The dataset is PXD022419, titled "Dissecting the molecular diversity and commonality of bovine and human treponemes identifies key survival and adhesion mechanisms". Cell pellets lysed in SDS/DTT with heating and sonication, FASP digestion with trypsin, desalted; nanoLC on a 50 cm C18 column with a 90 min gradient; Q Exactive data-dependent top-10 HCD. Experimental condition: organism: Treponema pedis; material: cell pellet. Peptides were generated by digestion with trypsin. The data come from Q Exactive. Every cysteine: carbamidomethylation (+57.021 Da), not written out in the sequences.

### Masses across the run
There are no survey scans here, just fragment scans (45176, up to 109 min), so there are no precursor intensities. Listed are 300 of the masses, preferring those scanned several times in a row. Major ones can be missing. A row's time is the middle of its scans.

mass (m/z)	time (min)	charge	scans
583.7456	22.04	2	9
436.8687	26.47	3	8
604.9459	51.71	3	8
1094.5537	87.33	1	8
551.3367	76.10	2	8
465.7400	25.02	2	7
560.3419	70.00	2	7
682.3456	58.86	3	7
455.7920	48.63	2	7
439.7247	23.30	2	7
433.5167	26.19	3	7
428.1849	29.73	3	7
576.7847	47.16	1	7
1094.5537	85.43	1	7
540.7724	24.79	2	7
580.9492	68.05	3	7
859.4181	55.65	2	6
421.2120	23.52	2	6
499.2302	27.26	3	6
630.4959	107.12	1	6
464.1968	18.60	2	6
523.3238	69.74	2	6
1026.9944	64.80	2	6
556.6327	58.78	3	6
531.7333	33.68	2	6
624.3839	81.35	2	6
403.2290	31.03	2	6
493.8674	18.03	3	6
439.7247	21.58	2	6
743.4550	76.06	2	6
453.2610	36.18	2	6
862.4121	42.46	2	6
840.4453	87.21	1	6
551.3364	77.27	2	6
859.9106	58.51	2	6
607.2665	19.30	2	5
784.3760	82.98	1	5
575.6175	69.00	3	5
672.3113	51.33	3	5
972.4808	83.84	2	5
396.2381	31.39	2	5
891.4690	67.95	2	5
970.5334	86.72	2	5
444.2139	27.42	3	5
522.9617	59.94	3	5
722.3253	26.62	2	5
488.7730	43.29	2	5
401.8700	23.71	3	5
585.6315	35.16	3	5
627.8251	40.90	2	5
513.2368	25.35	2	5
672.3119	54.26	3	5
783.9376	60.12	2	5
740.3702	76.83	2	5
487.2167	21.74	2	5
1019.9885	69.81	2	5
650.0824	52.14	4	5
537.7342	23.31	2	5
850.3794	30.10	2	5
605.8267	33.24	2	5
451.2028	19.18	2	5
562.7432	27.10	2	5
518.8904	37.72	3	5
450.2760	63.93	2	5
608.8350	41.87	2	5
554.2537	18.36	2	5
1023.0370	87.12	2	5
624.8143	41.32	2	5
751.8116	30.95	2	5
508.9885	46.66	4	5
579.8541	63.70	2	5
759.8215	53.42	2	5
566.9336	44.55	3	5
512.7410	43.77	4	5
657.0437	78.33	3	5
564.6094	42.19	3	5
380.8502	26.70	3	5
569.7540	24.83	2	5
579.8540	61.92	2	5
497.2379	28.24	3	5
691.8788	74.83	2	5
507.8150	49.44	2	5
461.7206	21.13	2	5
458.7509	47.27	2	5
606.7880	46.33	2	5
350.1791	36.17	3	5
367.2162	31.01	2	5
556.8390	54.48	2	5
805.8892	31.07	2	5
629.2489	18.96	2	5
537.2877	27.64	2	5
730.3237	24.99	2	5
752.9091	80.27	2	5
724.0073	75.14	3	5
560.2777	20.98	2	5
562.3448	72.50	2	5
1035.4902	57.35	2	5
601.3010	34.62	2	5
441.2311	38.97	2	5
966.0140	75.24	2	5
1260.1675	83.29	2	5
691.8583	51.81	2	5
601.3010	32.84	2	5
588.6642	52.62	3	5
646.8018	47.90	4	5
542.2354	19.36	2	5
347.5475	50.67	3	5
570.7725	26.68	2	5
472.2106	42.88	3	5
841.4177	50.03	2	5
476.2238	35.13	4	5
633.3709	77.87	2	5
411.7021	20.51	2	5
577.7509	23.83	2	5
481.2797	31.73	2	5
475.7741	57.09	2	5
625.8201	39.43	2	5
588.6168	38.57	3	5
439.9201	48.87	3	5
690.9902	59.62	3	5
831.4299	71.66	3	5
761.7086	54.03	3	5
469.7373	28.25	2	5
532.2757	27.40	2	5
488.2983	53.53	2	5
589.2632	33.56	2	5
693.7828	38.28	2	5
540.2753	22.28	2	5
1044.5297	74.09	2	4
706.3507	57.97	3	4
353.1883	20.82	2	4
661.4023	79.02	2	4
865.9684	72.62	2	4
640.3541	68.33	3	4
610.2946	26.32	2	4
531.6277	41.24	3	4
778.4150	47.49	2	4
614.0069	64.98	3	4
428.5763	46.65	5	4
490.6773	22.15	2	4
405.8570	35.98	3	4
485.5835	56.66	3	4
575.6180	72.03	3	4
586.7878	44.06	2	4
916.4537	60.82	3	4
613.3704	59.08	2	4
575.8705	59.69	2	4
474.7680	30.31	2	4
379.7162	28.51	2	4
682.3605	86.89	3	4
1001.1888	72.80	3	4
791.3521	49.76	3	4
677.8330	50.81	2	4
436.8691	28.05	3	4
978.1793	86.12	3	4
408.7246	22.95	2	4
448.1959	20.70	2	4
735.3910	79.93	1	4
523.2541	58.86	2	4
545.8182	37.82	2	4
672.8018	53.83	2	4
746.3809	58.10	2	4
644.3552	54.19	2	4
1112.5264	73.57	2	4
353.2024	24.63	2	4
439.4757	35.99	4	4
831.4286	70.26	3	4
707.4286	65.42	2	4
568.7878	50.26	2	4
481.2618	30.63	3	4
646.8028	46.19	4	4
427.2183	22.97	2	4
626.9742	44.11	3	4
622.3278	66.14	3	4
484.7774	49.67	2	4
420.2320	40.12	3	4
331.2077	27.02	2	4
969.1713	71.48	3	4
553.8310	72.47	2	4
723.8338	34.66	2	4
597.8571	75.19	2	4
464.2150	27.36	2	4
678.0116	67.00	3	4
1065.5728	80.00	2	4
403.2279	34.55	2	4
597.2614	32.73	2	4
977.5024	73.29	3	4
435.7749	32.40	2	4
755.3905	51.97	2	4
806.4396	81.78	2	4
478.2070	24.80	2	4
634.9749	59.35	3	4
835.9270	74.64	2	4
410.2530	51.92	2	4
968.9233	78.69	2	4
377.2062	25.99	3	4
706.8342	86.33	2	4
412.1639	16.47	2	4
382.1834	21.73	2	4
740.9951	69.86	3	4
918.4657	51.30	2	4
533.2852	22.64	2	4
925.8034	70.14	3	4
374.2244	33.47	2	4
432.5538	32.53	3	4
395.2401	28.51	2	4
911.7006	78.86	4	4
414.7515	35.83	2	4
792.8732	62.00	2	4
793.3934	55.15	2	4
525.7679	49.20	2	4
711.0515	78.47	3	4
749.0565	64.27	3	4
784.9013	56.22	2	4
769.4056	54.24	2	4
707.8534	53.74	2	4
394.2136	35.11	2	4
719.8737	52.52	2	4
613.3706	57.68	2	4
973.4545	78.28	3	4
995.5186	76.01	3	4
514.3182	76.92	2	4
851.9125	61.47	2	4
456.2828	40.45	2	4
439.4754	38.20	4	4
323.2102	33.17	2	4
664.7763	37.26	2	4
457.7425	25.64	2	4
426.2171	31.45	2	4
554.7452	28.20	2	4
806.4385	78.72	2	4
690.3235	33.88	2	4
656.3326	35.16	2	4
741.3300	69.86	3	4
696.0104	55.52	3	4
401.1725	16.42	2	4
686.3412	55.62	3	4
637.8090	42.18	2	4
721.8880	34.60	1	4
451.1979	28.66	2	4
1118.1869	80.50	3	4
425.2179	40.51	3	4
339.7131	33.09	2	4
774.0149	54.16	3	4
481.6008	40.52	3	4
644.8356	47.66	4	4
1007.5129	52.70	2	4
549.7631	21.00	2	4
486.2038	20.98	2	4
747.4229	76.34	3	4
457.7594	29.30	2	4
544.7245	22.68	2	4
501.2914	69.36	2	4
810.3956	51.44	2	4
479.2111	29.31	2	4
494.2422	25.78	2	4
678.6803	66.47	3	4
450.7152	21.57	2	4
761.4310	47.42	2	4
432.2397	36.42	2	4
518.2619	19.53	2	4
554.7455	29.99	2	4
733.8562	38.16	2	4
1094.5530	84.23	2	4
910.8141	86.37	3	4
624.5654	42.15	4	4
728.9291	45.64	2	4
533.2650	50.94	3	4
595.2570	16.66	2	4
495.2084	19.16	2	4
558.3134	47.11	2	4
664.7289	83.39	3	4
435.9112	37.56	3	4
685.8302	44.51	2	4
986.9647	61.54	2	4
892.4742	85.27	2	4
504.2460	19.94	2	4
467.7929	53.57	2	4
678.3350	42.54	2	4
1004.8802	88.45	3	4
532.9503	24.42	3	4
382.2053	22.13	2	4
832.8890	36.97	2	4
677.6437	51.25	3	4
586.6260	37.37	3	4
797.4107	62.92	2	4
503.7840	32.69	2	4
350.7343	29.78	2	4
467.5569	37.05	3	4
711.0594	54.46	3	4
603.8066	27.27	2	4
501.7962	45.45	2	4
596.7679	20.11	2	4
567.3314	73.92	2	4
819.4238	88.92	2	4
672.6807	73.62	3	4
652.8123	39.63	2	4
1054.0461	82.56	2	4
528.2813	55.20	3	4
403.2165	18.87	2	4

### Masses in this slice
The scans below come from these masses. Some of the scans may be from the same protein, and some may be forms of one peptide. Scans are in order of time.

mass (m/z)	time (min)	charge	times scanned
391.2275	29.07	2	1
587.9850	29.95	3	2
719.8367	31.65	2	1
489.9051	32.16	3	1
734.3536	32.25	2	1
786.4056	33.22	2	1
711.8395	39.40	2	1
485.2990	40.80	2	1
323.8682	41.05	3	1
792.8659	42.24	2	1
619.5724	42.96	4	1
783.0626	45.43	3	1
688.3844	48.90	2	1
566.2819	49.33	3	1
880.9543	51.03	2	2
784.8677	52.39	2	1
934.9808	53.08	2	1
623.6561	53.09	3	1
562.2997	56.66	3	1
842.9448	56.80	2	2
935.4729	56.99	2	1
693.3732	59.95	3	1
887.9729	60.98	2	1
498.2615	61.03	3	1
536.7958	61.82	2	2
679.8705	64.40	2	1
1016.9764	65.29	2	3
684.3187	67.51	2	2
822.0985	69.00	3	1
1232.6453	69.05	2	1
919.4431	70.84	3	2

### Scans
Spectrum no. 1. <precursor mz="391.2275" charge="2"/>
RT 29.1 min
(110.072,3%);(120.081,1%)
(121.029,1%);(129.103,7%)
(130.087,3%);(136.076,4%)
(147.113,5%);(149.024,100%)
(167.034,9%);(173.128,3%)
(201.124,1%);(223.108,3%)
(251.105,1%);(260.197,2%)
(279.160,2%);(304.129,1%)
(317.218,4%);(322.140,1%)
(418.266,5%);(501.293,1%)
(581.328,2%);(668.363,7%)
Candidate: LSYTGLK
Confidence: near certain
Protein: Trypsin domain-containing protein (TPE_2799, S6A5D3, Treponema pedis)
Marked peaks: 129.103 [y1-H2O]; 130.087 [y1-NH3]; 136.076 [immonium Y]; 147.113 [y1]; 173.128 [a2]; 201.124 [b2]; 260.197 [y2]; 304.129 [internal YTG-H2O]; 317.218 [y3]; 322.140 [internal YTG]; 418.266 [y4]; 581.328 [y5]; 668.363 [y6]

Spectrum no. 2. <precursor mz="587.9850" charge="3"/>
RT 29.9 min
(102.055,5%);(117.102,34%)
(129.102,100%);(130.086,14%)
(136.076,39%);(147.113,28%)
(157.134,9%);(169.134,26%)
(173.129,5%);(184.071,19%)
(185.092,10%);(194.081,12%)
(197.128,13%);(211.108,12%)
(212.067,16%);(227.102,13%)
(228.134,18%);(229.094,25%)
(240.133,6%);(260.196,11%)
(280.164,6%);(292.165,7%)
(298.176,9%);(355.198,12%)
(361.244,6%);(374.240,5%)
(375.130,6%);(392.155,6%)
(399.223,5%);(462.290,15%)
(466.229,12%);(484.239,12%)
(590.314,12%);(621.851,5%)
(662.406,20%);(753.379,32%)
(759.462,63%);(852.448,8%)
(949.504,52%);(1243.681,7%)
Candidate: NNYKPEKEPSITTLK
Confidence: near certain
Protein: Trypsin domain-containing protein (TPE_2799, S6A5D3, Treponema pedis)
Marked peaks: 102.055 [immonium E]; 129.102 [y1-H2O]; 130.086 [y1-NH3]; 136.076 [immonium Y]; 147.113 [y1]; 212.067 [b2-NH3]; 229.094 [b2]; 260.196 [y2]; 280.164 [internal PSI-H2O]; 298.176 [internal PSI]; 355.198 [internal KPE]; 361.244 [y3]; 375.130 [b3-NH3]; 392.155 [b3]; 399.223 [internal PSIT]; 462.290 [y4]; 484.239 [internal PEKE]; 621.851 [y11 2+]; 662.406 [y6]; 759.462 [y7]
Another precursor seems to contribute: VQPVYSENLK (2+, m/z 588.82): 228.134 [b2]; 374.240 [y3]; 590.314 [y5]; 753.379 [y6]; 852.448 [y7]

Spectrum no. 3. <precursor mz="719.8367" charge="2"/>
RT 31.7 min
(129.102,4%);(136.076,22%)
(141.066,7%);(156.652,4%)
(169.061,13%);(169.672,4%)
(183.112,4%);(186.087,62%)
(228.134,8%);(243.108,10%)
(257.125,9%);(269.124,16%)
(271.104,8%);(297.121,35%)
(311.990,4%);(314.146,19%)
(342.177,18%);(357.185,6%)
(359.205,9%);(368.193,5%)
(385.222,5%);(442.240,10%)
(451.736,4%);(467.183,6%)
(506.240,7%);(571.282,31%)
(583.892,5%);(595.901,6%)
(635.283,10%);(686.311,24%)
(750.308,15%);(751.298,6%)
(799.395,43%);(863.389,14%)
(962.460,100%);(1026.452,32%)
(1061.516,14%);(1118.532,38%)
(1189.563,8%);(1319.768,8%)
Candidate: ANAGVYIDEM(+15.99)PSR
Confidence: near certain
Protein: Trypsin domain-containing protein (TPE_2799, S6A5D3, Treponema pedis)
Marked peaks: 136.076 [immonium Y]; 169.061 [b2-NH3]; 186.087 [b2]; 228.134 [internal AGV]; 243.108 [internal NAG]; 257.125 [b3]; 297.121 [b4-NH3]; 314.146 [b4]; 342.177 [y3-NH3]; 359.205 [y3]; 442.240 [y4-CH4SO]; 506.240 [y4]; 571.282 [y5-CH4SO]; 635.283 [y5]; 686.311 [y6-CH4SO]; 750.308 [y6]; 799.395 [y7-CH4SO]; 863.389 [y7]; 962.460 [y8-CH4SO]; 1026.452 [y8]

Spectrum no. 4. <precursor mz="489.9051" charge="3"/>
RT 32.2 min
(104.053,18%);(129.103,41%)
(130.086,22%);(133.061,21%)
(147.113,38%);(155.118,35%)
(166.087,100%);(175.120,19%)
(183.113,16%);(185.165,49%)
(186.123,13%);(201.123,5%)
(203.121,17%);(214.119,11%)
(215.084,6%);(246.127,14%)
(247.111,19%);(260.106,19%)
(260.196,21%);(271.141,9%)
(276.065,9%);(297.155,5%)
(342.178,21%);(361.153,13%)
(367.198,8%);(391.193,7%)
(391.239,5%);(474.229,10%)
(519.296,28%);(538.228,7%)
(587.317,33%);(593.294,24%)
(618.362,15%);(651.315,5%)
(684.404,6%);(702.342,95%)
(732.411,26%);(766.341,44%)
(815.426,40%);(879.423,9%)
Candidate: DCVCIVKPEYGK
Confidence: very likely
Protein: Trypsin domain-containing protein (TPE_2799, S6A5D3, Treponema pedis)
Marked peaks: 129.103 [y1-H2O]; 130.086 [y1-NH3]; 147.113 [y1]; 186.123 [y2-H2O]; 276.065 [b2]; 367.198 [y3]; 593.294 [y5]
Another precursor seems to contribute: VM(+15.99)NVGAMIK (2+, m/z 489.76): 247.111 [b2]; 260.196 [y2]; 361.153 [b3]; 391.239 [y3]; 519.296 [y5]; 618.362 [y6]; 732.411 [y7]

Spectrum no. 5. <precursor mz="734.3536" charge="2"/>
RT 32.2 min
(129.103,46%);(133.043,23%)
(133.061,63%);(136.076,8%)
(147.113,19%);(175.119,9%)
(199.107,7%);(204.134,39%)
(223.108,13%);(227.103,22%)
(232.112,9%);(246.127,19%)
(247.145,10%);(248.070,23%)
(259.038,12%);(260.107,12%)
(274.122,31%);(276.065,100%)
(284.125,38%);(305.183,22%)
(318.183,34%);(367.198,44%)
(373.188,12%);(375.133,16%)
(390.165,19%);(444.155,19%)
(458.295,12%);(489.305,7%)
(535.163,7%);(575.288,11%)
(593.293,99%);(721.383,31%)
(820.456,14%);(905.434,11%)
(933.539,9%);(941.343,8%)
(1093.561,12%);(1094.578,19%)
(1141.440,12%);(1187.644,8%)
Same neutral mass as scan 4, at another charge and at about the same time. Shared peaks include that scan's b2, y1, y3 and y5.
Candidate: DCVCIVKPEYGK
Confidence: near certain
Protein: Trypsin domain-containing protein (TPE_2799, S6A5D3, Treponema pedis)
Marked peaks: 129.103 [y1-H2O]; 133.043 [immonium C(cam)]; 136.076 [immonium Y]; 147.113 [y1]; 199.107 [internal PE-CO]; 204.134 [y2]; 227.103 [internal PE]; 232.112 [internal CV-CO]; 246.127 [internal CI-CO]; 248.070 [a2]; 260.107 [internal CV]; 274.122 [internal CI]; 276.065 [b2]; 367.198 [y3]; 373.188 [internal VCI]; 375.133 [b3]; 390.165 [internal PEY]; 535.163 [b4]; 575.288 [y5-H2O]; 593.293 [y5]; 721.383 [y6]; 820.456 [y7]; 933.539 [y8]; 1093.561 [y9]

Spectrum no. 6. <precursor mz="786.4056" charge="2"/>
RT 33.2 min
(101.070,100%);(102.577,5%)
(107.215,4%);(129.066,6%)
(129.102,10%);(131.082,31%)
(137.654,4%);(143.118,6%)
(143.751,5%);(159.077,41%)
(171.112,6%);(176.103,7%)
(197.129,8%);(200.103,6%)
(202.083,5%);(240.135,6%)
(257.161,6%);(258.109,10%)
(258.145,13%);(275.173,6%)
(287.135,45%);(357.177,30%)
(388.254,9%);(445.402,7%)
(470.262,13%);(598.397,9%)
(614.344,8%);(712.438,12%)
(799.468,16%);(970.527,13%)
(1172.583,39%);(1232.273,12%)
Candidate: SAQIDSGNSGGPLLQK
Confidence: near certain
Protein: Trypsin domain-containing protein (TPE_2799, S6A5D3, Treponema pedis)
Marked peaks: 101.070 [immonium Q]; 129.102 [y1-H2O]; 131.082 [a2]; 159.077 [b2]; 200.103 [internal AQ]; 202.083 [internal NS]; 257.161 [y2-H2O]; 258.145 [y2-NH3]; 275.173 [y2]; 287.135 [b3]; 357.177 [internal QID]; 388.254 [y3]; 598.397 [y5]; 712.438 [y7]; 799.468 [y8]; 970.527 [y10]; 1172.583 [y12]

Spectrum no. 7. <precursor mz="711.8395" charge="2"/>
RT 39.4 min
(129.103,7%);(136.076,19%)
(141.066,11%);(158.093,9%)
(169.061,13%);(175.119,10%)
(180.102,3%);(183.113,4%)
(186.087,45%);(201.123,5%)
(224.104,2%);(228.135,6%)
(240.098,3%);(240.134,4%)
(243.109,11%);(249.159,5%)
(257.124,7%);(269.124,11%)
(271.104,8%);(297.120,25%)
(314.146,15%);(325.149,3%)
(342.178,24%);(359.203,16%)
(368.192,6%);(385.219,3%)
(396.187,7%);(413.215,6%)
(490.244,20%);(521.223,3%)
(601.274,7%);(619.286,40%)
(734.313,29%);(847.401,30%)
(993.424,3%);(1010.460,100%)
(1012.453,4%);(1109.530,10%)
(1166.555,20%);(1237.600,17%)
Relative to scan 3, this peptide measures about 15.99 Da lighter. Recurring here: scan 3's b2, b3, b4 and y3. Shifted by that mass: that scan's y4 to 490.244, y5 to 619.286, y6 to 734.313, y7 to 847.401, y8 to 1010.460.
Candidate: ANAGVYIDEMPSR
Confidence: near certain
Protein: Trypsin domain-containing protein (TPE_2799, S6A5D3, Treponema pedis)
Marked peaks: 136.076 [immonium Y]; 158.093 [a2]; 169.061 [b2-NH3]; 175.119 [y1]; 186.087 [b2]; 228.135 [internal AGV]; 240.098 [b3-NH3]; 243.109 [internal NAG]; 257.124 [b3]; 297.120 [b4-NH3]; 314.146 [b4]; 342.178 [y3-NH3]; 359.203 [y3]; 385.219 [a5]; 396.187 [b5-NH3]; 413.215 [b5]; 490.244 [y4]; 521.223 [internal YIDE]; 601.274 [y5-H2O]; 619.286 [y5]; 734.313 [y6]; 847.401 [y7]; 1010.460 [y8]; 1109.530 [y9]; 1166.555 [y10]

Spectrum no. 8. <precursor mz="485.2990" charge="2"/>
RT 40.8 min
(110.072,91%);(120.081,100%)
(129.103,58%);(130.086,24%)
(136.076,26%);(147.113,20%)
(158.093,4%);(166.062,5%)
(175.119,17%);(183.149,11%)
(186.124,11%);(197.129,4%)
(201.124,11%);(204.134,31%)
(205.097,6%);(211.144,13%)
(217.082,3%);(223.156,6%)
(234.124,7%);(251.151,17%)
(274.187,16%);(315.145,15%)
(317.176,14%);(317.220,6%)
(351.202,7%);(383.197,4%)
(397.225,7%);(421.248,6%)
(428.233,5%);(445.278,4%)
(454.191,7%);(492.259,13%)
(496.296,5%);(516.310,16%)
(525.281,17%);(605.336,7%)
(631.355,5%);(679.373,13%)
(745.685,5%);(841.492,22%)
Candidate: KPLWQLGK
Confidence: near certain
Protein: Trypsin domain-containing protein (TPE_2799, S6A5D3, Treponema pedis)
Marked peaks: 129.103 [y1-H2O]; 130.086 [y1-NH3]; 147.113 [y1]; 186.124 [y2-H2O]; 204.134 [y2]; 317.220 [y3]; 421.248 [y7 2+]; 445.278 [y4]; 631.355 [y5]; 841.492 [y7]

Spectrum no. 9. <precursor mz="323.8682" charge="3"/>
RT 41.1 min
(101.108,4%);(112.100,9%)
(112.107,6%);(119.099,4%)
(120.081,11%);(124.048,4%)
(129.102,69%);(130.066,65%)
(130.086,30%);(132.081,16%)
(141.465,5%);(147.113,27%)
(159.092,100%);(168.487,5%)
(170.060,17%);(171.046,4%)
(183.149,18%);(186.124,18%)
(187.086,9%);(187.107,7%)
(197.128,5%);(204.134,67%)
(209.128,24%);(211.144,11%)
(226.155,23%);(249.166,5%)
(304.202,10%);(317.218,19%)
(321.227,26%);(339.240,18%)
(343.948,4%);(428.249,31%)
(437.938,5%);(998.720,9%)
Same neutral mass as scan 8, at another charge and at about the same time. The peaks in common include scan 8's y1, y2 and y3.
Candidate: KPLWQLGK
Confidence: near certain
Protein: Trypsin domain-containing protein (TPE_2799, S6A5D3, Treponema pedis)
Marked peaks: 101.108 [a1]; 129.102 [y1-H2O]; 130.086 [y1-NH3]; 147.113 [y1]; 159.092 [immonium W]; 183.149 [internal PL-CO]; 186.124 [y2-H2O]; 187.107 [y2-NH3]; 204.134 [y2]; 209.128 [b2-NH3]; 211.144 [internal PL]; 226.155 [b2]; 317.218 [y3]; 321.227 [b3-H2O]; 339.240 [b3]; 428.249 [y4-NH3]

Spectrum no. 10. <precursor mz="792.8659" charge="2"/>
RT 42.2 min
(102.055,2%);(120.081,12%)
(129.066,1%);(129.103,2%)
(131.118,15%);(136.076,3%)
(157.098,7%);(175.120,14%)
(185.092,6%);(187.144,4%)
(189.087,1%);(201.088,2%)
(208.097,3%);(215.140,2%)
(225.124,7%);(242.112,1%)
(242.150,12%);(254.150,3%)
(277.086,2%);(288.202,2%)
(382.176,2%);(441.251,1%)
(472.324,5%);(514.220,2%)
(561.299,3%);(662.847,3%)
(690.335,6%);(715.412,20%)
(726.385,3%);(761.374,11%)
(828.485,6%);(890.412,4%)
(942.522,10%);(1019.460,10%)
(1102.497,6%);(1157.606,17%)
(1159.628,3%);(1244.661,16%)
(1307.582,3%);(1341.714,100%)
Candidate: ITGFM(+15.99)EEAEGELSR
Confidence: near certain
Protein: Trypsin domain-containing protein (TPE_2799, S6A5D3, Treponema pedis)
Marked peaks: 102.055 [immonium E]; 120.081 [immonium F]; 175.120 [y1]; 187.144 [a2]; 215.140 [b2]; 254.150 [b3-H2O]; 561.299 [y5]; 690.335 [y6]; 761.374 [y7]; 890.412 [y8]; 1019.460 [y9]; 1102.497 [y10-CH4SO]

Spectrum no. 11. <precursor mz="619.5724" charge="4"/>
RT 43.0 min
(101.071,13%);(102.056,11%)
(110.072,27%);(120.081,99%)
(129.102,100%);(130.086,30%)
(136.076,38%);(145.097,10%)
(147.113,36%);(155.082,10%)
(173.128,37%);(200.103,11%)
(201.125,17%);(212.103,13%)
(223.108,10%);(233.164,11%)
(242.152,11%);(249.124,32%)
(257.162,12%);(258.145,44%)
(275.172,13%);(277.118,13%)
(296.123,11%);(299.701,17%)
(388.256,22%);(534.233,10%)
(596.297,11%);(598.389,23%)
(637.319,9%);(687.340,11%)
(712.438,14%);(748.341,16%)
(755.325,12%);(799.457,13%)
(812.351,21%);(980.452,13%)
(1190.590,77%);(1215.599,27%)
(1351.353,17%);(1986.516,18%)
Relative to scan 6, this peptide measures about 903.46 Da heavier. The peaks in common include scan 6's y2, y3, y5, y7 and y8. Shifted by that mass: that scan's b3 to 1190.590 (b10 here).
Candidate: KSYFIQHSAQIDSGNSGGPLLQK
Confidence: very likely
Protein: Trypsin domain-containing protein (TPE_2799, S6A5D3, Treponema pedis)
Marked peaks: 101.071 [immonium Q]; 110.072 [immonium H]; 120.081 [immonium F]; 129.102 [y1-H2O]; 130.086 [y1-NH3]; 136.076 [immonium Y]; 147.113 [y1]; 155.082 [internal GP]; 200.103 [internal AQ]; 212.103 [internal GGP]; 242.152 [internal IQ]; 257.162 [y2-H2O]; 258.145 [y2-NH3]; 275.172 [y2]; 299.701 [y5 2+]; 388.256 [y3]; 598.389 [y5]; 712.438 [y7]; 799.457 [y8]; 1190.590 [b10]

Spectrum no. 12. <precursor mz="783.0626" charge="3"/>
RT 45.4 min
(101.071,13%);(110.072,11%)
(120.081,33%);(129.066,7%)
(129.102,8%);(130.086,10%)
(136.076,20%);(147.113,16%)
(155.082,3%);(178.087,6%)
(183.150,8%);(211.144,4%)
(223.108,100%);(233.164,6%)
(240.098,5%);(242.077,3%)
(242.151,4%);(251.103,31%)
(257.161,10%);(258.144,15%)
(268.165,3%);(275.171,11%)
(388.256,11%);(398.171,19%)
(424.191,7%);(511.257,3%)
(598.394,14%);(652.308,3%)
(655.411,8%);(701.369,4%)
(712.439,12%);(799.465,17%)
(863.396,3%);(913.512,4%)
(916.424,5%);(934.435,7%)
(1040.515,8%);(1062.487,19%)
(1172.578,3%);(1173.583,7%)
Compared with scan 11, the neutral mass is about 128.09 Da lighter. Shared peaks include that scan's y1, y2, y3, y5, y7 and y8. Shifted by that mass: scan 11's b10 to 1062.487 (b9 here).
Candidate: SYFIQHSAQIDSGNSGGPLLQK
Confidence: near certain
Protein: Trypsin domain-containing protein (TPE_2799, S6A5D3, Treponema pedis)
Marked peaks: 101.071 [immonium Q]; 110.072 [immonium H]; 120.081 [immonium F]; 129.102 [y1-H2O]; 130.086 [y1-NH3]; 136.076 [immonium Y]; 147.113 [y1]; 155.082 [internal GP]; 183.150 [internal PL-CO]; 211.144 [internal PL]; 223.108 [a2]; 242.151 [internal IQ]; 251.103 [b2]; 257.161 [y2-H2O]; 258.144 [y2-NH3]; 268.165 [internal GPL]; 275.171 [y2]; 388.256 [y3]; 398.171 [b3]; 424.191 [internal QHSA]; 511.257 [b4]; 598.394 [y5]; 655.411 [y6]; 712.439 [y7]; 799.465 [y8]; 863.396 [b7]; 913.512 [y9]; 916.424 [b8-H2O]; 934.435 [b8]; 1040.515 [y20-NH3 2+]; 1062.487 [b9]; 1172.578 [y12]

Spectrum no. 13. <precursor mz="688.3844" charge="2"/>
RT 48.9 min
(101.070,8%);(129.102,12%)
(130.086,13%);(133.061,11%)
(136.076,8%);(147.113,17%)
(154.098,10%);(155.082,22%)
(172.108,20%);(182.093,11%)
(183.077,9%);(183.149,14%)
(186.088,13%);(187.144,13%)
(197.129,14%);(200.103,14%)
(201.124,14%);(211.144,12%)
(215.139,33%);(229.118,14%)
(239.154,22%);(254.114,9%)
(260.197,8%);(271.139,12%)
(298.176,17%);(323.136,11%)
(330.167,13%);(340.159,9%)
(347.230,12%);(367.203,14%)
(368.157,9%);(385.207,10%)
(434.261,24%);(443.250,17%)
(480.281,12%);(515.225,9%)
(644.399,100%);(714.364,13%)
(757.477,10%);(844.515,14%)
Candidate: QAANFSIPISSIK
Confidence: near certain
Protein: Trypsin domain-containing protein (TPE_2799, S6A5D3, Treponema pedis)
Marked peaks: 101.070 [a1]; 129.102 [y1-H2O]; 130.086 [y1-NH3]; 147.113 [y1]; 172.108 [a2]; 182.093 [b2-H2O]; 183.077 [b2-NH3]; 183.149 [internal IP-CO]; 186.088 [internal AN]; 200.103 [b2]; 201.124 [internal SI]; 211.144 [internal IP]; 254.114 [b3-NH3]; 260.197 [y2]; 271.139 [b3]; 298.176 [internal SIP]; 347.230 [y3]; 368.157 [b4-NH3]; 385.207 [internal PISS]; 434.261 [y4]; 515.225 [b5-NH3]; 644.399 [y6]; 714.364 [b7-H2O]; 757.477 [y7]; 844.515 [y8]

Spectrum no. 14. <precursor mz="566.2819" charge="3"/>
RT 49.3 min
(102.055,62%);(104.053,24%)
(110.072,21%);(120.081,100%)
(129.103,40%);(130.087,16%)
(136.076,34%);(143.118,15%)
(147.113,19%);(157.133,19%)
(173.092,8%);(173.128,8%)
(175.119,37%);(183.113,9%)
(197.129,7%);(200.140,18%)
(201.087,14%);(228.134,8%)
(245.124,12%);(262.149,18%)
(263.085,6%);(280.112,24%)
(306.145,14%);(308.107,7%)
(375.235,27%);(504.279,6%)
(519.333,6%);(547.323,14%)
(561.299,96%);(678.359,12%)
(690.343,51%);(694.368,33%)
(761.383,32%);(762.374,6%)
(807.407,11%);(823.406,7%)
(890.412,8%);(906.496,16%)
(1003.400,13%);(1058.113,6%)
Compared with scan 10, this peptide measures about 112.11 Da heavier. Recurring here: scan 10's y1, y5, y6, y7 and y8.
Candidate: KITGFMEEAEGELSR
Confidence: near certain
Protein: Trypsin domain-containing protein (TPE_2799, S6A5D3, Treponema pedis)
Marked peaks: 102.055 [immonium E]; 104.053 [immonium M]; 120.081 [immonium F]; 173.092 [internal EA-CO]; 175.119 [y1]; 201.087 [internal EA]; 245.124 [y2-NH3]; 262.149 [y2]; 306.145 [internal TGF]; 375.235 [y3]; 504.279 [y4]; 519.333 [a5]; 547.323 [b5]; 561.299 [y5]; 678.359 [b6]; 690.343 [y6]; 761.383 [y7]; 807.407 [b7]; 890.412 [y8]

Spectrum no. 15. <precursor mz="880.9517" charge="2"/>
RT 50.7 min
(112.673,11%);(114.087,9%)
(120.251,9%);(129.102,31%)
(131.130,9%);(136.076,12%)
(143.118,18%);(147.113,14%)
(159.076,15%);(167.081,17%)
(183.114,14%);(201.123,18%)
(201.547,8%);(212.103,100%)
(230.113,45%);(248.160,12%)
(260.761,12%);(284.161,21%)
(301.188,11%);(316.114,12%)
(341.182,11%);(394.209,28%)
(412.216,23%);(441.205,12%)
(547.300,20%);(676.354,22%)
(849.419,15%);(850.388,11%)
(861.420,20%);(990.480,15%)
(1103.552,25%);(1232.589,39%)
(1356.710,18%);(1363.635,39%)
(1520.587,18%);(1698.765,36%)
Candidate: ASAVTVEIENAEGEITK
Confidence: near certain
Protein: Trypsin domain-containing protein (TPE_2799, S6A5D3, Treponema pedis)
Marked peaks: 129.102 [y1-H2O]; 147.113 [y1]; 159.076 [b2]; 183.114 [internal VT-H2O]; 201.123 [internal VT]; 212.103 [b3-H2O]; 230.113 [b3]; 248.160 [y2]; 316.114 [internal EGE]; 412.216 [b5-H2O]; 547.300 [y5]; 676.354 [y6]; 861.420 [y8]; 990.480 [y9]; 1103.552 [y10]; 1232.589 [y11]

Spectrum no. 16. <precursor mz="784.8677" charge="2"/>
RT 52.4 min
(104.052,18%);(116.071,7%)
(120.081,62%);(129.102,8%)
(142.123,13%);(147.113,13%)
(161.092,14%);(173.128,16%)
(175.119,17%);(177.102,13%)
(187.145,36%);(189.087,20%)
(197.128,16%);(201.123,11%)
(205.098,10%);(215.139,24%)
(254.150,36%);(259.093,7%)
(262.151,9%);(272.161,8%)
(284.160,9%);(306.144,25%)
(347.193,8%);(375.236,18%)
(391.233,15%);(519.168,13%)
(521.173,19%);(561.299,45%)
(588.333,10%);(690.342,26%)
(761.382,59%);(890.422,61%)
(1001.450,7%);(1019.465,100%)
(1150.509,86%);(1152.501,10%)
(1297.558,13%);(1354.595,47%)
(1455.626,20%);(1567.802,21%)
Against scan 10, this peptide measures about 16.00 Da lighter. The peaks in common include that scan's b2, y1, y5, y6, y7, y8 and y9.
Candidate: ITGFMEEAEGELSR
Confidence: near certain
Protein: Trypsin domain-containing protein (TPE_2799, S6A5D3, Treponema pedis)
Marked peaks: 104.052 [immonium M]; 120.081 [immonium F]; 173.128 [internal LS-CO]; 175.119 [y1]; 177.102 [internal GF-CO]; 187.145 [a2]; 197.128 [b2-H2O]; 201.123 [internal LS]; 205.098 [internal GF]; 215.139 [b2]; 254.150 [b3-H2O]; 259.093 [internal EE]; 262.151 [y2]; 272.161 [b3]; 306.144 [internal TGF]; 375.236 [y3]; 561.299 [y5]; 690.342 [y6]; 761.382 [y7]; 890.422 [y8]; 1001.450 [y9-H2O]; 1019.465 [y9]; 1150.509 [y10]; 1354.595 [y12]

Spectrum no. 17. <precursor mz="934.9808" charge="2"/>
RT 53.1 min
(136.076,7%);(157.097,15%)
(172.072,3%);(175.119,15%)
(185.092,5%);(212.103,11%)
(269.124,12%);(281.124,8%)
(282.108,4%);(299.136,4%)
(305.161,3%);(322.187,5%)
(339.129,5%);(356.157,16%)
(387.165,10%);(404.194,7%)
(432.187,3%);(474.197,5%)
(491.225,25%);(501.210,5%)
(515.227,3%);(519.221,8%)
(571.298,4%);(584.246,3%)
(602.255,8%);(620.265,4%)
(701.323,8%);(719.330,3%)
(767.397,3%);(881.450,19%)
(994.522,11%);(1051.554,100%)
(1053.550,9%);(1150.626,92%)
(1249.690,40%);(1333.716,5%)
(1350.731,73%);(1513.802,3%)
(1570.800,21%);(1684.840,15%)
Candidate: SPNGYTVVGINSSSAIFR
Confidence: near certain
Protein: Trypsin domain-containing protein (TPE_2799, S6A5D3, Treponema pedis)
Marked peaks: 136.076 [immonium Y]; 157.097 [a2]; 172.072 [internal NG]; 175.119 [y1]; 185.092 [b2]; 212.103 [internal PN]; 269.124 [internal PNG]; 281.124 [b3-H2O]; 282.108 [b3-NH3]; 299.136 [b3]; 305.161 [y2-NH3]; 322.187 [y2]; 339.129 [b4-NH3]; 356.157 [b4]; 432.187 [internal PNGY]; 491.225 [a5]; 501.210 [b5-H2O]; 519.221 [b5]; 602.255 [b6-H2O]; 620.265 [b6]; 701.323 [b7-H2O]; 719.330 [b7]; 767.397 [y7]; 881.450 [y8]; 994.522 [y9]; 1051.554 [y10]; 1150.626 [y11]; 1249.690 [y12]; 1333.716 [y13-NH3]; 1350.731 [y13]; 1513.802 [y14]; 1570.800 [y15]; 1684.840 [y16]

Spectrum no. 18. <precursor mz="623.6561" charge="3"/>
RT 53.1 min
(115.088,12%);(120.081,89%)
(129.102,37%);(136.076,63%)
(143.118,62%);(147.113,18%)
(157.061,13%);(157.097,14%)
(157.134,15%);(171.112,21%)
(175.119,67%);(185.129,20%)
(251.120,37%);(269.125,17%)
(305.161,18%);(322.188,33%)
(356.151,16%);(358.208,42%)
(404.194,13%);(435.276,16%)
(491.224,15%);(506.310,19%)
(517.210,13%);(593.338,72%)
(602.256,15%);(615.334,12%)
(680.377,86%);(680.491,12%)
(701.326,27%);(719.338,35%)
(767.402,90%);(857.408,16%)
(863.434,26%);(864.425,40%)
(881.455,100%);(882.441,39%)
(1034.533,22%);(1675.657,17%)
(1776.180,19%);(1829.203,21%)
The same neutral mass as scan 17, at another charge and at about the same time. Recurring here: scan 17's b4, b7, y1, y2, y7 and y8.
Candidate: SPNGYTVVGINSSSAIFR
Confidence: near certain
Protein: Trypsin domain-containing protein (TPE_2799, S6A5D3, Treponema pedis)
Marked peaks: 120.081 [immonium F]; 136.076 [immonium Y]; 143.118 [internal GI-CO]; 157.097 [a2]; 157.134 [internal AI-CO]; 171.112 [internal GI]; 175.119 [y1]; 185.129 [internal AI]; 269.125 [internal PNG]; 305.161 [y2-NH3]; 322.188 [y2]; 356.151 [b4]; 435.276 [y3]; 506.310 [y4]; 593.338 [y5]; 602.256 [b6-H2O]; 680.377 [y6]; 701.326 [b7-H2O]; 719.338 [b7]; 767.402 [y7]; 857.408 [b9-H2O]; 863.434 [y8-H2O]; 864.425 [y8-NH3]; 881.455 [y8]; 882.441 [y17-H2O 2+]; 1034.533 [y10-NH3]

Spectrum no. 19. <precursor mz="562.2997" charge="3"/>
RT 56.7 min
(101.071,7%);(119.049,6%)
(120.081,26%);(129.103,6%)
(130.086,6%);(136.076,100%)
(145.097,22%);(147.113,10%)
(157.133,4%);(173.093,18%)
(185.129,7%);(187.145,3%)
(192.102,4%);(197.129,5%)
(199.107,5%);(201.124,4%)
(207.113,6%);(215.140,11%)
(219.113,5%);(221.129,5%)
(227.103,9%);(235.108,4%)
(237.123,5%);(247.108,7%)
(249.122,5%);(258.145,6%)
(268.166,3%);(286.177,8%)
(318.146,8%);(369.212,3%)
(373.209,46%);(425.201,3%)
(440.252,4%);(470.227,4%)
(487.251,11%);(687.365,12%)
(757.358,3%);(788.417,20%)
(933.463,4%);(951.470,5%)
Candidate: TAIAYTLYTSLNPEK
Confidence: near certain
Protein: Trypsin domain-containing protein (TPE_2799, S6A5D3, Treponema pedis)
Marked peaks: 129.103 [y1-H2O]; 130.086 [y1-NH3]; 136.076 [immonium Y]; 145.097 [a2]; 147.113 [y1]; 157.133 [internal AI-CO]; 173.093 [b2]; 185.129 [internal AI]; 187.145 [internal TL-CO]; 197.129 [internal TL-H2O]; 199.107 [internal PE-CO]; 201.124 [internal SL]; 207.113 [internal AY-CO]; 215.140 [internal TL]; 227.103 [internal PE]; 235.108 [internal AY]; 258.145 [y2-H2O]; 268.166 [b3-H2O]; 286.177 [b3]; 373.209 [y3]; 470.227 [y4-NH3]; 487.251 [y4]; 687.365 [y6]; 788.417 [y7]; 933.463 [y8-H2O]; 951.470 [y8]

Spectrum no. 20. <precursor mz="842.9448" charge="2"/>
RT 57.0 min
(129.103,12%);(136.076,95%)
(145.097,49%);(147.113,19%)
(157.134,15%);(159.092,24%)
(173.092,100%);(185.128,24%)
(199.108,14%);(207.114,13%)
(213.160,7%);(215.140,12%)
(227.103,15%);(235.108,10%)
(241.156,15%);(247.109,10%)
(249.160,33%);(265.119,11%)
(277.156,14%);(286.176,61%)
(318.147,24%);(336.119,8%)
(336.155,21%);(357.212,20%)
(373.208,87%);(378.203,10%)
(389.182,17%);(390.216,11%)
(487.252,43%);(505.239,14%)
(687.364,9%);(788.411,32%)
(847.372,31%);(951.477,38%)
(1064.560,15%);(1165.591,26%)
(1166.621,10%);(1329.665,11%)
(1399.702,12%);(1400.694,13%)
Same neutral mass as scan 19, in a different charge state and at about the same time. Recurring here: that scan's b2, b3, y1, y3, y4, y6, y7 and y8.
Candidate: TAIAYTLYTSLNPEK
Confidence: near certain
Protein: Trypsin domain-containing protein (TPE_2799, S6A5D3, Treponema pedis)
Marked peaks: 129.103 [y1-H2O]; 136.076 [immonium Y]; 145.097 [a2]; 147.113 [y1]; 157.134 [internal AI-CO]; 173.092 [b2]; 185.128 [internal AI]; 199.108 [internal PE-CO]; 207.114 [internal AY-CO]; 215.140 [internal TL]; 227.103 [internal PE]; 235.108 [internal AY]; 247.109 [internal YT-H2O]; 249.160 [internal LY-CO]; 265.119 [internal YT]; 277.156 [internal LY]; 286.176 [b3]; 318.147 [internal AYT-H2O]; 336.155 [internal AYT]; 357.212 [b4]; 373.208 [y3]; 378.203 [internal YTL]; 487.252 [y4]; 687.364 [y6]; 788.411 [y7]; 951.477 [y8]; 1064.560 [y9]; 1165.591 [y10]; 1399.702 [y12]; 1400.694 [y12 iso1]

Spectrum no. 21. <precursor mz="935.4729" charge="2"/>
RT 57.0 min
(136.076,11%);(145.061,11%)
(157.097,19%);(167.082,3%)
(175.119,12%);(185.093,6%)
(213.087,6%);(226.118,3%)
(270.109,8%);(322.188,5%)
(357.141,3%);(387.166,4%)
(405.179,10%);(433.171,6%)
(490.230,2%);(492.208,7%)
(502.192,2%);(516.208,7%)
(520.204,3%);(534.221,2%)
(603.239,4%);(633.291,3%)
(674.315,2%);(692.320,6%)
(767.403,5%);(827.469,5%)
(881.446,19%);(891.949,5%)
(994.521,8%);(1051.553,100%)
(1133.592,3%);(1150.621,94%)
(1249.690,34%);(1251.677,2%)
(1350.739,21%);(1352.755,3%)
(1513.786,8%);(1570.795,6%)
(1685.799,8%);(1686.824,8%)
Compared with scan 17, the neutral mass is about 0.98 Da heavier. Shared peaks include scan 17's y7, y8, y9, y10, y11, y12, y13 and y14. Moved by the same mass: scan 17's b4 to 357.141, b5 to 520.204.
Candidate: SPN(+0.98)GYTVVGINSSSAIFR
Confidence: very likely
Protein: Trypsin domain-containing protein (TPE_2799, S6A5D3, Treponema pedis)
Marked peaks: 136.076 [immonium Y]; 157.097 [a2]; 167.082 [b2-H2O]; 175.119 [y1]; 185.093 [b2]; 213.087 [internal PN(+0.98)]; 270.109 [internal PN(+0.98)G]; 322.188 [y2]; 357.141 [b4]; 433.171 [internal PN(+0.98)GY]; 492.208 [a5]; 502.192 [b5-H2O]; 520.204 [b5]; 534.221 [internal PN(+0.98)GYT]; 603.239 [b6-H2O]; 633.291 [internal PN(+0.98)GYTV]; 767.403 [y7]; 881.446 [y8]; 891.949 [y17 2+]; 994.521 [y9]; 1051.553 [y10]; 1133.592 [y11-NH3]; 1150.621 [y11]; 1249.690 [y12]; 1350.739 [y13]; 1513.786 [y14]

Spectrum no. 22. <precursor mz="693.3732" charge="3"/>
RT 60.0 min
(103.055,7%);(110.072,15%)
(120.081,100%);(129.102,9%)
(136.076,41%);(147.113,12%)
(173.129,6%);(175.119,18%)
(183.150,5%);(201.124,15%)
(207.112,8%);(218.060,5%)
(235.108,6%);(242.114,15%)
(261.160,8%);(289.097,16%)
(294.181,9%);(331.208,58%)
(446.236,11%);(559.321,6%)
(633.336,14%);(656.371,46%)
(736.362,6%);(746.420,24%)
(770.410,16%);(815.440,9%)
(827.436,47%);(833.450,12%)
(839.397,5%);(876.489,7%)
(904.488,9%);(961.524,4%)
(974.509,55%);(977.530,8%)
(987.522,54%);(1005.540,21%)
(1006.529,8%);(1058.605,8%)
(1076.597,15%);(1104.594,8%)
Candidate: FRSEILSATVFGNPIDGVR
Confidence: near certain
Protein: Trypsin domain-containing protein (TPE_2799, S6A5D3, Treponema pedis)
Marked peaks: 120.081 [immonium F]; 173.129 [internal LS-CO]; 175.119 [y1]; 201.124 [internal LS]; 331.208 [y3]; 446.236 [y4]; 559.321 [y5]; 633.336 [b5]; 656.371 [y6]; 746.420 [b6]; 770.410 [y7]; 815.440 [b7-H2O]; 827.436 [y8]; 833.450 [b7]; 876.489 [a8]; 904.488 [b8]; 974.509 [y9]; 987.522 [b9-H2O]; 1005.540 [b9]

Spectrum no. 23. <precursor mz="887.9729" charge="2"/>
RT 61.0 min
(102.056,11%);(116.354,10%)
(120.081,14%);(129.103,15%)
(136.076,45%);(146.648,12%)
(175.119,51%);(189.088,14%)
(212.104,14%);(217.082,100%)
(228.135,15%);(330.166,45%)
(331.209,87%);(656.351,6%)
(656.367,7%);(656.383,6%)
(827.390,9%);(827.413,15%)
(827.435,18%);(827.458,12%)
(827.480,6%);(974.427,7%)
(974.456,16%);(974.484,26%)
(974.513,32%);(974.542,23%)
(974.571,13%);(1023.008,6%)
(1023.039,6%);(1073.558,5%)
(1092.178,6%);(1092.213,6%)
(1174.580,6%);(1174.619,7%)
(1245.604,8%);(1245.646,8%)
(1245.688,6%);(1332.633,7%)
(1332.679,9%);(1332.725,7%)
Compared with scan 22, this peptide measures about 303.17 Da lighter. Shared peaks include scan 22's y1, y3, y6, y8 and y9. Moved by the same mass: scan 22's b5 to 330.166 (b3 here).
Candidate: SEILSATVFGNPIDGVR
Confidence: near certain
Protein: Trypsin domain-containing protein (TPE_2799, S6A5D3, Treponema pedis)
Marked peaks: 102.056 [immonium E]; 120.081 [immonium F]; 175.119 [y1]; 189.088 [a2]; 212.104 [internal NP]; 217.082 [b2]; 330.166 [b3]; 331.209 [y3]; 656.367 [y6]; 827.435 [y8]; 974.513 [y9]; 1073.558 [y10]; 1174.619 [y11]; 1245.646 [y12]; 1332.679 [y13]

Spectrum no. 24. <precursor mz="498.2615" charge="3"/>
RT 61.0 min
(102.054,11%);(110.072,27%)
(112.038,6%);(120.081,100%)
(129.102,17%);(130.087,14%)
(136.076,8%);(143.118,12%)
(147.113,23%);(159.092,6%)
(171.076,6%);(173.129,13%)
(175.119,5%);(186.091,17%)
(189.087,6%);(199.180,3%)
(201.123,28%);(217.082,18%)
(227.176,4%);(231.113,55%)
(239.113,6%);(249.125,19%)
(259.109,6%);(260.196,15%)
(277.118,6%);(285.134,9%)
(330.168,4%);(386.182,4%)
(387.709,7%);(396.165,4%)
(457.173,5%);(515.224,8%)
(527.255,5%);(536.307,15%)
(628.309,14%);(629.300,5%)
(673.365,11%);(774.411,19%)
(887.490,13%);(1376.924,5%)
Candidate: EFTDILTHFEIK
Confidence: near certain
Protein: Trypsin domain-containing protein (TPE_2799, S6A5D3, Treponema pedis)
Marked peaks: 102.054 [a1]; 110.072 [immonium H]; 120.081 [immonium F]; 129.102 [y1-H2O]; 130.087 [y1-NH3]; 147.113 [y1]; 189.087 [internal TD-CO]; 199.180 [internal IL-CO]; 217.082 [internal TD]; 227.176 [internal IL]; 239.113 [internal TH]; 249.125 [a2]; 259.109 [b2-H2O]; 260.196 [y2]; 277.118 [b2]; 285.134 [internal HF]; 330.168 [internal TDI]; 386.182 [internal THF]; 387.709 [y6 2+]; 515.224 [internal THFE]; 527.255 [internal HFEI]; 536.307 [y4]; 673.365 [y5]; 774.411 [y6]; 887.490 [y7]

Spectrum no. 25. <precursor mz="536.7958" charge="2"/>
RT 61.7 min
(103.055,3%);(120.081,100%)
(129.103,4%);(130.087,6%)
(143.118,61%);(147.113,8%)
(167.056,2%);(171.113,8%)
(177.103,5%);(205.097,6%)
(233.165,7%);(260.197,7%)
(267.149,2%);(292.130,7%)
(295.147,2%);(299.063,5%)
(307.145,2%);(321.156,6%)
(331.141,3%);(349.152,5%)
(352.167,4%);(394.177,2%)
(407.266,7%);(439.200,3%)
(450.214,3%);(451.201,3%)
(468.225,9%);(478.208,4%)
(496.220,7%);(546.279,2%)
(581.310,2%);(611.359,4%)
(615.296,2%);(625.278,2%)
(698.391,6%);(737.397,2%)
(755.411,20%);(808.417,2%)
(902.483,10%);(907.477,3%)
Candidate: GIFGSGFFIK
Confidence: near certain
Protein: Trypsin domain-containing protein (TPE_2799, S6A5D3, Treponema pedis)
Marked peaks: 120.081 [immonium F]; 129.103 [y1-H2O]; 130.087 [y1-NH3]; 143.118 [a2]; 147.113 [y1]; 171.113 [b2]; 177.103 [internal FG-CO]; 205.097 [internal FG]; 260.197 [y2]; 267.149 [internal FF-CO]; 292.130 [internal FGS]; 295.147 [internal FF]; 349.152 [internal FGSG]; 352.167 [internal GFF]; 407.266 [y3]; 439.200 [internal SGFF]; 611.359 [y5]; 698.391 [y6]; 737.397 [y7-H2O]; 755.411 [y7]; 902.483 [y8]

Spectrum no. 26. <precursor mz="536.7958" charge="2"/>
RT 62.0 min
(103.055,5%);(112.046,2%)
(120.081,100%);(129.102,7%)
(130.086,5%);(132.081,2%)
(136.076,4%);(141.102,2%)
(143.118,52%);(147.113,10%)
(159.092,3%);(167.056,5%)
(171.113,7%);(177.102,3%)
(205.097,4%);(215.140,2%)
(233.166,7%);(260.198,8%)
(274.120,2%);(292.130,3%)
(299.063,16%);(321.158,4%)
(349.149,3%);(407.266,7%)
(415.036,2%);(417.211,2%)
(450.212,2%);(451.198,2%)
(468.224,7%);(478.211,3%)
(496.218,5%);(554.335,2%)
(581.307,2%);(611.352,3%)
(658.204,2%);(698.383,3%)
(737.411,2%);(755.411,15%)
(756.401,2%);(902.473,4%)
Same precursor as scan 25 and at about the same time. The peaks in common include scan 25's b2, y1, y2, y3, y5, y6, y7 and y8.
Candidate: GIFGSGFFIK
Confidence: near certain
Protein: Trypsin domain-containing protein (TPE_2799, S6A5D3, Treponema pedis)
Marked peaks: 120.081 [immonium F]; 129.102 [y1-H2O]; 130.086 [y1-NH3]; 143.118 [a2]; 147.113 [y1]; 171.113 [b2]; 177.102 [internal FG-CO]; 205.097 [internal FG]; 260.198 [y2]; 274.120 [internal FGS-H2O]; 292.130 [internal FGS]; 349.149 [internal FGSG]; 407.266 [y3]; 554.335 [y4]; 611.352 [y5]; 698.383 [y6]; 755.411 [y7]; 902.473 [y8]

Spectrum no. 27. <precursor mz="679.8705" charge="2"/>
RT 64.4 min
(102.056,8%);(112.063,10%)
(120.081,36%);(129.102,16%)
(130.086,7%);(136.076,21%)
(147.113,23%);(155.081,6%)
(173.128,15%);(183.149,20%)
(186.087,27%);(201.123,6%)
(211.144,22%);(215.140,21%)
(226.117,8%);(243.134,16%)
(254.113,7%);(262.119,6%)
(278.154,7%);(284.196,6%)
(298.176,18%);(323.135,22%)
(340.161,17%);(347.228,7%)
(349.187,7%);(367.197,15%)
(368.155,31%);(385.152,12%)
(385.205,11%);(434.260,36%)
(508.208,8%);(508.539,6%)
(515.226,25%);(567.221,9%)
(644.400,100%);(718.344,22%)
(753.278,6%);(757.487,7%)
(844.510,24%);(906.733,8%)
Compared with scan 13, the neutral mass is about 17.03 Da lighter. Recurring here: scan 13's y1, y3, y4, y6, y7 and y8. Moved by the same mass: scan 13's b3 to 254.113.
Candidate: (-17.03)-QAANFSIPISSIK
Confidence: near certain
Protein: Trypsin domain-containing protein (TPE_2799, S6A5D3, Treponema pedis)
Marked peaks: 120.081 [immonium F]; 129.102 [y1-H2O]; 130.086 [y1-NH3]; 147.113 [y1]; 155.081 [a2]; 173.128 [internal SI-CO]; 183.149 [internal IP-CO]; 186.087 [internal AN]; 201.123 [internal SI]; 211.144 [internal IP]; 226.117 [a3]; 254.113 [b3]; 262.119 [internal NF]; 298.176 [internal SIP]; 340.161 [a4]; 347.228 [y3]; 368.155 [b4]; 385.205 [internal PISS]; 434.260 [y4]; 515.226 [b5]; 644.400 [y6]; 757.487 [y7]; 844.510 [y8]

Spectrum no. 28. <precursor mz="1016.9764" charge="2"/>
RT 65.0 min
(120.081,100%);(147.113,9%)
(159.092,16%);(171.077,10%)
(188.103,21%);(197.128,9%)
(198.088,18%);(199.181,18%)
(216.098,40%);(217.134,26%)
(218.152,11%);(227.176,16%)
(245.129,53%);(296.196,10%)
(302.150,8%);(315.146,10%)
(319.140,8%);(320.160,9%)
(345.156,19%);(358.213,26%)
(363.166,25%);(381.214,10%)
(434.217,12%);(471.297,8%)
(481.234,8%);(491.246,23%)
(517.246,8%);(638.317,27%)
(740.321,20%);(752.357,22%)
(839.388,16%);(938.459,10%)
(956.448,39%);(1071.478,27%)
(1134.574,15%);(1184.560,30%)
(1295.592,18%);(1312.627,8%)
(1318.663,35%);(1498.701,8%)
Candidate: NTFATWQLDGFNFGSEAK
Confidence: near certain
Protein: Trypsin domain-containing protein (TPE_2799, S6A5D3, Treponema pedis)
Marked peaks: 120.081 [immonium F]; 147.113 [y1]; 159.092 [immonium W]; 188.103 [a2]; 198.088 [b2-H2O]; 216.098 [b2]; 218.152 [y2]; 302.150 [internal TFA-H2O]; 315.146 [internal WQ]; 319.140 [internal GFN]; 320.160 [internal TFA]; 345.156 [b3-H2O]; 363.166 [b3]; 491.246 [y5]; 517.246 [b5-H2O]; 638.317 [y6]; 752.357 [y7]; 956.448 [y9]; 1071.478 [y10]; 1184.560 [y11]; 1295.592 [y12-NH3]; 1312.627 [y12]; 1498.701 [y13]
Another precursor seems to contribute: ILEPFLPSPVVVGSDGNYK (2+, m/z 1016.05): 227.176 [b2]; 740.321 [y7]; 839.388 [y8]; 938.459 [y9]; 1134.574 [y11]; 1318.663 [y13]

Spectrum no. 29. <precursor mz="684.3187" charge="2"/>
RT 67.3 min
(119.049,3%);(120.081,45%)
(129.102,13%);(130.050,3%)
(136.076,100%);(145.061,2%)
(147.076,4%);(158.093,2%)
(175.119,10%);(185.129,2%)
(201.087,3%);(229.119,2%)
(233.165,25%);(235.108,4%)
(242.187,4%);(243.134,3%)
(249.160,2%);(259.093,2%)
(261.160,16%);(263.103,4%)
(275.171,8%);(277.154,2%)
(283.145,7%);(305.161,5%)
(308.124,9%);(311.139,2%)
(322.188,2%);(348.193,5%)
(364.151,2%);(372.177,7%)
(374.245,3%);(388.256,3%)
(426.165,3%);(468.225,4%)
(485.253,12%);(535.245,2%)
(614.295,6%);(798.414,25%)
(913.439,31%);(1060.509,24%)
Candidate: SGYFDIAEYFR
Confidence: near certain
Protein: Trypsin domain-containing protein (TPE_2799, S6A5D3, Treponema pedis)
Marked peaks: 120.081 [immonium F]; 136.076 [immonium Y]; 145.061 [b2]; 158.093 [y1-NH3]; 175.119 [y1]; 185.129 [internal IA]; 201.087 [internal AE]; 229.119 [internal DI]; 235.108 [internal FD-CO]; 263.103 [internal FD]; 283.145 [internal YF-CO]; 305.161 [y2-NH3]; 308.124 [b3]; 311.139 [internal YF]; 322.188 [y2]; 364.151 [internal AEY]; 426.165 [internal YFD]; 468.225 [y3-NH3]; 485.253 [y3]; 614.295 [y4]; 798.414 [y6]; 913.439 [y7]; 1060.509 [y8]

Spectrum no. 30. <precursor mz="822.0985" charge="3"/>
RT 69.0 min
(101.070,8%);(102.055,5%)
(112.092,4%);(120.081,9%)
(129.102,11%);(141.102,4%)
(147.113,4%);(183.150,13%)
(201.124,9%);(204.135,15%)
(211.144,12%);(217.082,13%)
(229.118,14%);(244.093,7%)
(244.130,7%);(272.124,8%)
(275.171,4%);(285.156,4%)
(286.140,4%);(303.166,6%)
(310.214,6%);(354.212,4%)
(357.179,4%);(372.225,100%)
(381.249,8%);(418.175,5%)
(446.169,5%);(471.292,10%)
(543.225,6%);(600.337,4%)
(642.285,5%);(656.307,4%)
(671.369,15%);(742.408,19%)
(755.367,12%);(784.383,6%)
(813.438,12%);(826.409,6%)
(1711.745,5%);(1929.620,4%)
Candidate: IDGCPIVAINEQLDLAAAEVPAGK
Confidence: near certain
Protein: Trypsin domain-containing protein (TPE_2799, S6A5D3, Treponema pedis)
Marked peaks: 101.070 [immonium Q]; 102.055 [immonium E]; 129.102 [y1-H2O]; 147.113 [y1]; 183.150 [internal PI-CO]; 201.124 [a2]; 204.135 [y2]; 211.144 [internal PI]; 229.118 [b2]; 244.093 [internal NE]; 272.124 [internal AAE]; 275.171 [y3]; 286.140 [b3]; 310.214 [internal PIV]; 354.212 [y4-H2O]; 357.179 [internal INE]; 372.225 [y4]; 381.249 [internal PIVA]; 418.175 [a4]; 446.169 [b4]; 471.292 [y5]; 543.225 [b5]; 600.337 [y6]; 656.307 [b6]; 671.369 [y7]; 742.408 [y8]; 755.367 [b7]; 813.438 [y9]; 826.409 [b8]

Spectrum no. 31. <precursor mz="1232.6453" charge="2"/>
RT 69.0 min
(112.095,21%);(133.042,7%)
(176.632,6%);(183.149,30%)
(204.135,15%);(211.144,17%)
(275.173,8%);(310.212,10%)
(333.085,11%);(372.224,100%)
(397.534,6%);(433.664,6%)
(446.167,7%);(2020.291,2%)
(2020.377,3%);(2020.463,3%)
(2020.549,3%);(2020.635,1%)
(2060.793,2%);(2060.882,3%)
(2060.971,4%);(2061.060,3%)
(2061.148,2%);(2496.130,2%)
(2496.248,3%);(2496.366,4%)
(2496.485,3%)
Same neutral mass as scan 30, at another charge and at about the same time. Shared peaks include that scan's b4, y2, y3 and y4.
Candidate: IDGCPIVAINEQLDLAAAEVPAGK
Confidence: toss-up
Protein: Trypsin domain-containing protein (TPE_2799, S6A5D3, Treponema pedis), if the peptide is right
Marked peaks: 133.042 [immonium C(cam)]; 183.149 [internal PI-CO]; 204.135 [y2]; 211.144 [internal PI]; 275.173 [y3]; 310.212 [internal PIV]; 333.085 [internal DGC]; 372.224 [y4]; 446.167 [b4]

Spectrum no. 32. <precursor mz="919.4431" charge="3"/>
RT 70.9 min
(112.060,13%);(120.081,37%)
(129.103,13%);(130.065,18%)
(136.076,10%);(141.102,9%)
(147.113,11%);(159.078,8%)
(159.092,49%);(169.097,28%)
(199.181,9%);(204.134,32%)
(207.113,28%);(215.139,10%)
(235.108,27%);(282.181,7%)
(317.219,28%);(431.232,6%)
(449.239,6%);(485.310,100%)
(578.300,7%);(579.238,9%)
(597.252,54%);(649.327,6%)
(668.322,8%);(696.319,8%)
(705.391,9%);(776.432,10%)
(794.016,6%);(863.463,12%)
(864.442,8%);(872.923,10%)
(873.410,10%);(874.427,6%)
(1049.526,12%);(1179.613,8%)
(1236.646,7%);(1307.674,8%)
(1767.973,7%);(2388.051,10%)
Candidate: SFLTFAESEPPEGTDVWSAGYPALGK
Confidence: very likely
Protein: Trypsin domain-containing protein (TPE_2799, S6A5D3, Treponema pedis)
Marked peaks: 120.081 [immonium F]; 129.103 [y1-H2O]; 136.076 [immonium Y]; 141.102 [internal PA-CO]; 147.113 [y1]; 159.078 [internal GT]; 159.092 [immonium W]; 169.097 [internal PA]; 204.134 [y2]; 207.113 [a2]; 215.139 [internal LT]; 235.108 [b2]; 282.181 [internal PAL]; 317.219 [y3]; 431.232 [b4-H2O]; 449.239 [b4]; 485.310 [y5]; 578.300 [b5-H2O]; 597.252 [internal PPEGTD]; 649.327 [b6-H2O]; 705.391 [y7]; 776.432 [y8]; 863.463 [y9]; 872.923 [y17 2+]

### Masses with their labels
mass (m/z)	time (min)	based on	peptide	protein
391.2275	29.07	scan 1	LSYTGLK	Trypsin domain-containing protein (S6A5D3)
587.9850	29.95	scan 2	NNYKPEKEPSITTLK	Trypsin domain-containing protein (S6A5D3)
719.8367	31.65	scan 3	ANAGVYIDEM(+15.99)PSR	Trypsin domain-containing protein (S6A5D3)
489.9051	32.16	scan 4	DCVCIVKPEYGK	Trypsin domain-containing protein (S6A5D3)
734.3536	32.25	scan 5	DCVCIVKPEYGK	Trypsin domain-containing protein (S6A5D3)
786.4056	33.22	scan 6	SAQIDSGNSGGPLLQK	Trypsin domain-containing protein (S6A5D3)
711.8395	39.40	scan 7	ANAGVYIDEMPSR	Trypsin domain-containing protein (S6A5D3)
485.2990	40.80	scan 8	KPLWQLGK	Trypsin domain-containing protein (S6A5D3)
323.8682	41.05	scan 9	KPLWQLGK	Trypsin domain-containing protein (S6A5D3)
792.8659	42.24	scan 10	ITGFM(+15.99)EEAEGELSR	Trypsin domain-containing protein (S6A5D3)
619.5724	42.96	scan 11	KSYFIQHSAQIDSGNSGGPLLQK	Trypsin domain-containing protein (S6A5D3)
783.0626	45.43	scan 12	SYFIQHSAQIDSGNSGGPLLQK	Trypsin domain-containing protein (S6A5D3)
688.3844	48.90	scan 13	QAANFSIPISSIK	Trypsin domain-containing protein (S6A5D3)
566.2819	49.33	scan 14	KITGFMEEAEGELSR	Trypsin domain-containing protein (S6A5D3)
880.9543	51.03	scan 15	ASAVTVEIENAEGEITK	Trypsin domain-containing protein (S6A5D3)
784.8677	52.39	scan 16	ITGFMEEAEGELSR	Trypsin domain-containing protein (S6A5D3)
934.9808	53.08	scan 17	SPNGYTVVGINSSSAIFR	Trypsin domain-containing protein (S6A5D3)
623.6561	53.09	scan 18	SPNGYTVVGINSSSAIFR	Trypsin domain-containing protein (S6A5D3)
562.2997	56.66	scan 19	TAIAYTLYTSLNPEK	Trypsin domain-containing protein (S6A5D3)
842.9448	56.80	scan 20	TAIAYTLYTSLNPEK	Trypsin domain-containing protein (S6A5D3)
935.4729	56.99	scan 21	SPN(+0.98)GYTVVGINSSSAIFR	Trypsin domain-containing protein (S6A5D3)
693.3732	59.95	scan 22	FRSEILSATVFGNPIDGVR	Trypsin domain-containing protein (S6A5D3)
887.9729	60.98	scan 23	SEILSATVFGNPIDGVR	Trypsin domain-containing protein (S6A5D3)
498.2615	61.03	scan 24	EFTDILTHFEIK	Trypsin domain-containing protein (S6A5D3)
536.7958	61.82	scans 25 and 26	GIFGSGFFIK	Trypsin domain-containing protein (S6A5D3)
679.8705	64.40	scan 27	(-17.03)-QAANFSIPISSIK	Trypsin domain-containing protein (S6A5D3)
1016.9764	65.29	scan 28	NTFATWQLDGFNFGSEAK	Trypsin domain-containing protein (S6A5D3)
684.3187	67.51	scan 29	SGYFDIAEYFR	Trypsin domain-containing protein (S6A5D3)
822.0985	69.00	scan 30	IDGCPIVAINEQLDLAAAEVPAGK	Trypsin domain-containing protein (S6A5D3)
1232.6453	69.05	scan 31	IDGCPIVAINEQLDLAAAEVPAGK (uncertain)	Trypsin domain-containing protein (S6A5D3), if the peptide is right
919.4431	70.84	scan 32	SFLTFAESEPPEGTDVWSAGYPALGK	Trypsin domain-containing protein (S6A5D3)

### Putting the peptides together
- Scans 1, 2, 3, 4, 5, 6, 7, 8, 9, 10, 11, 12, 13, 14, 15, 16, 17, 18, 19, 20, 21, 22, 23, 24, 25, 26, 27, 28, 29, 30 and 32: 22 peptides of Trypsin domain-containing protein (TPE_2799, S6A5D3, Treponema pedis). These scans cover residues 24-61, 66-75, 92-132, 135-168, 186-208, 212-242, 266-277, 321-369, 395-412, 433-445 and 450-456 of its 589 residues. Scan 31 may belong here too.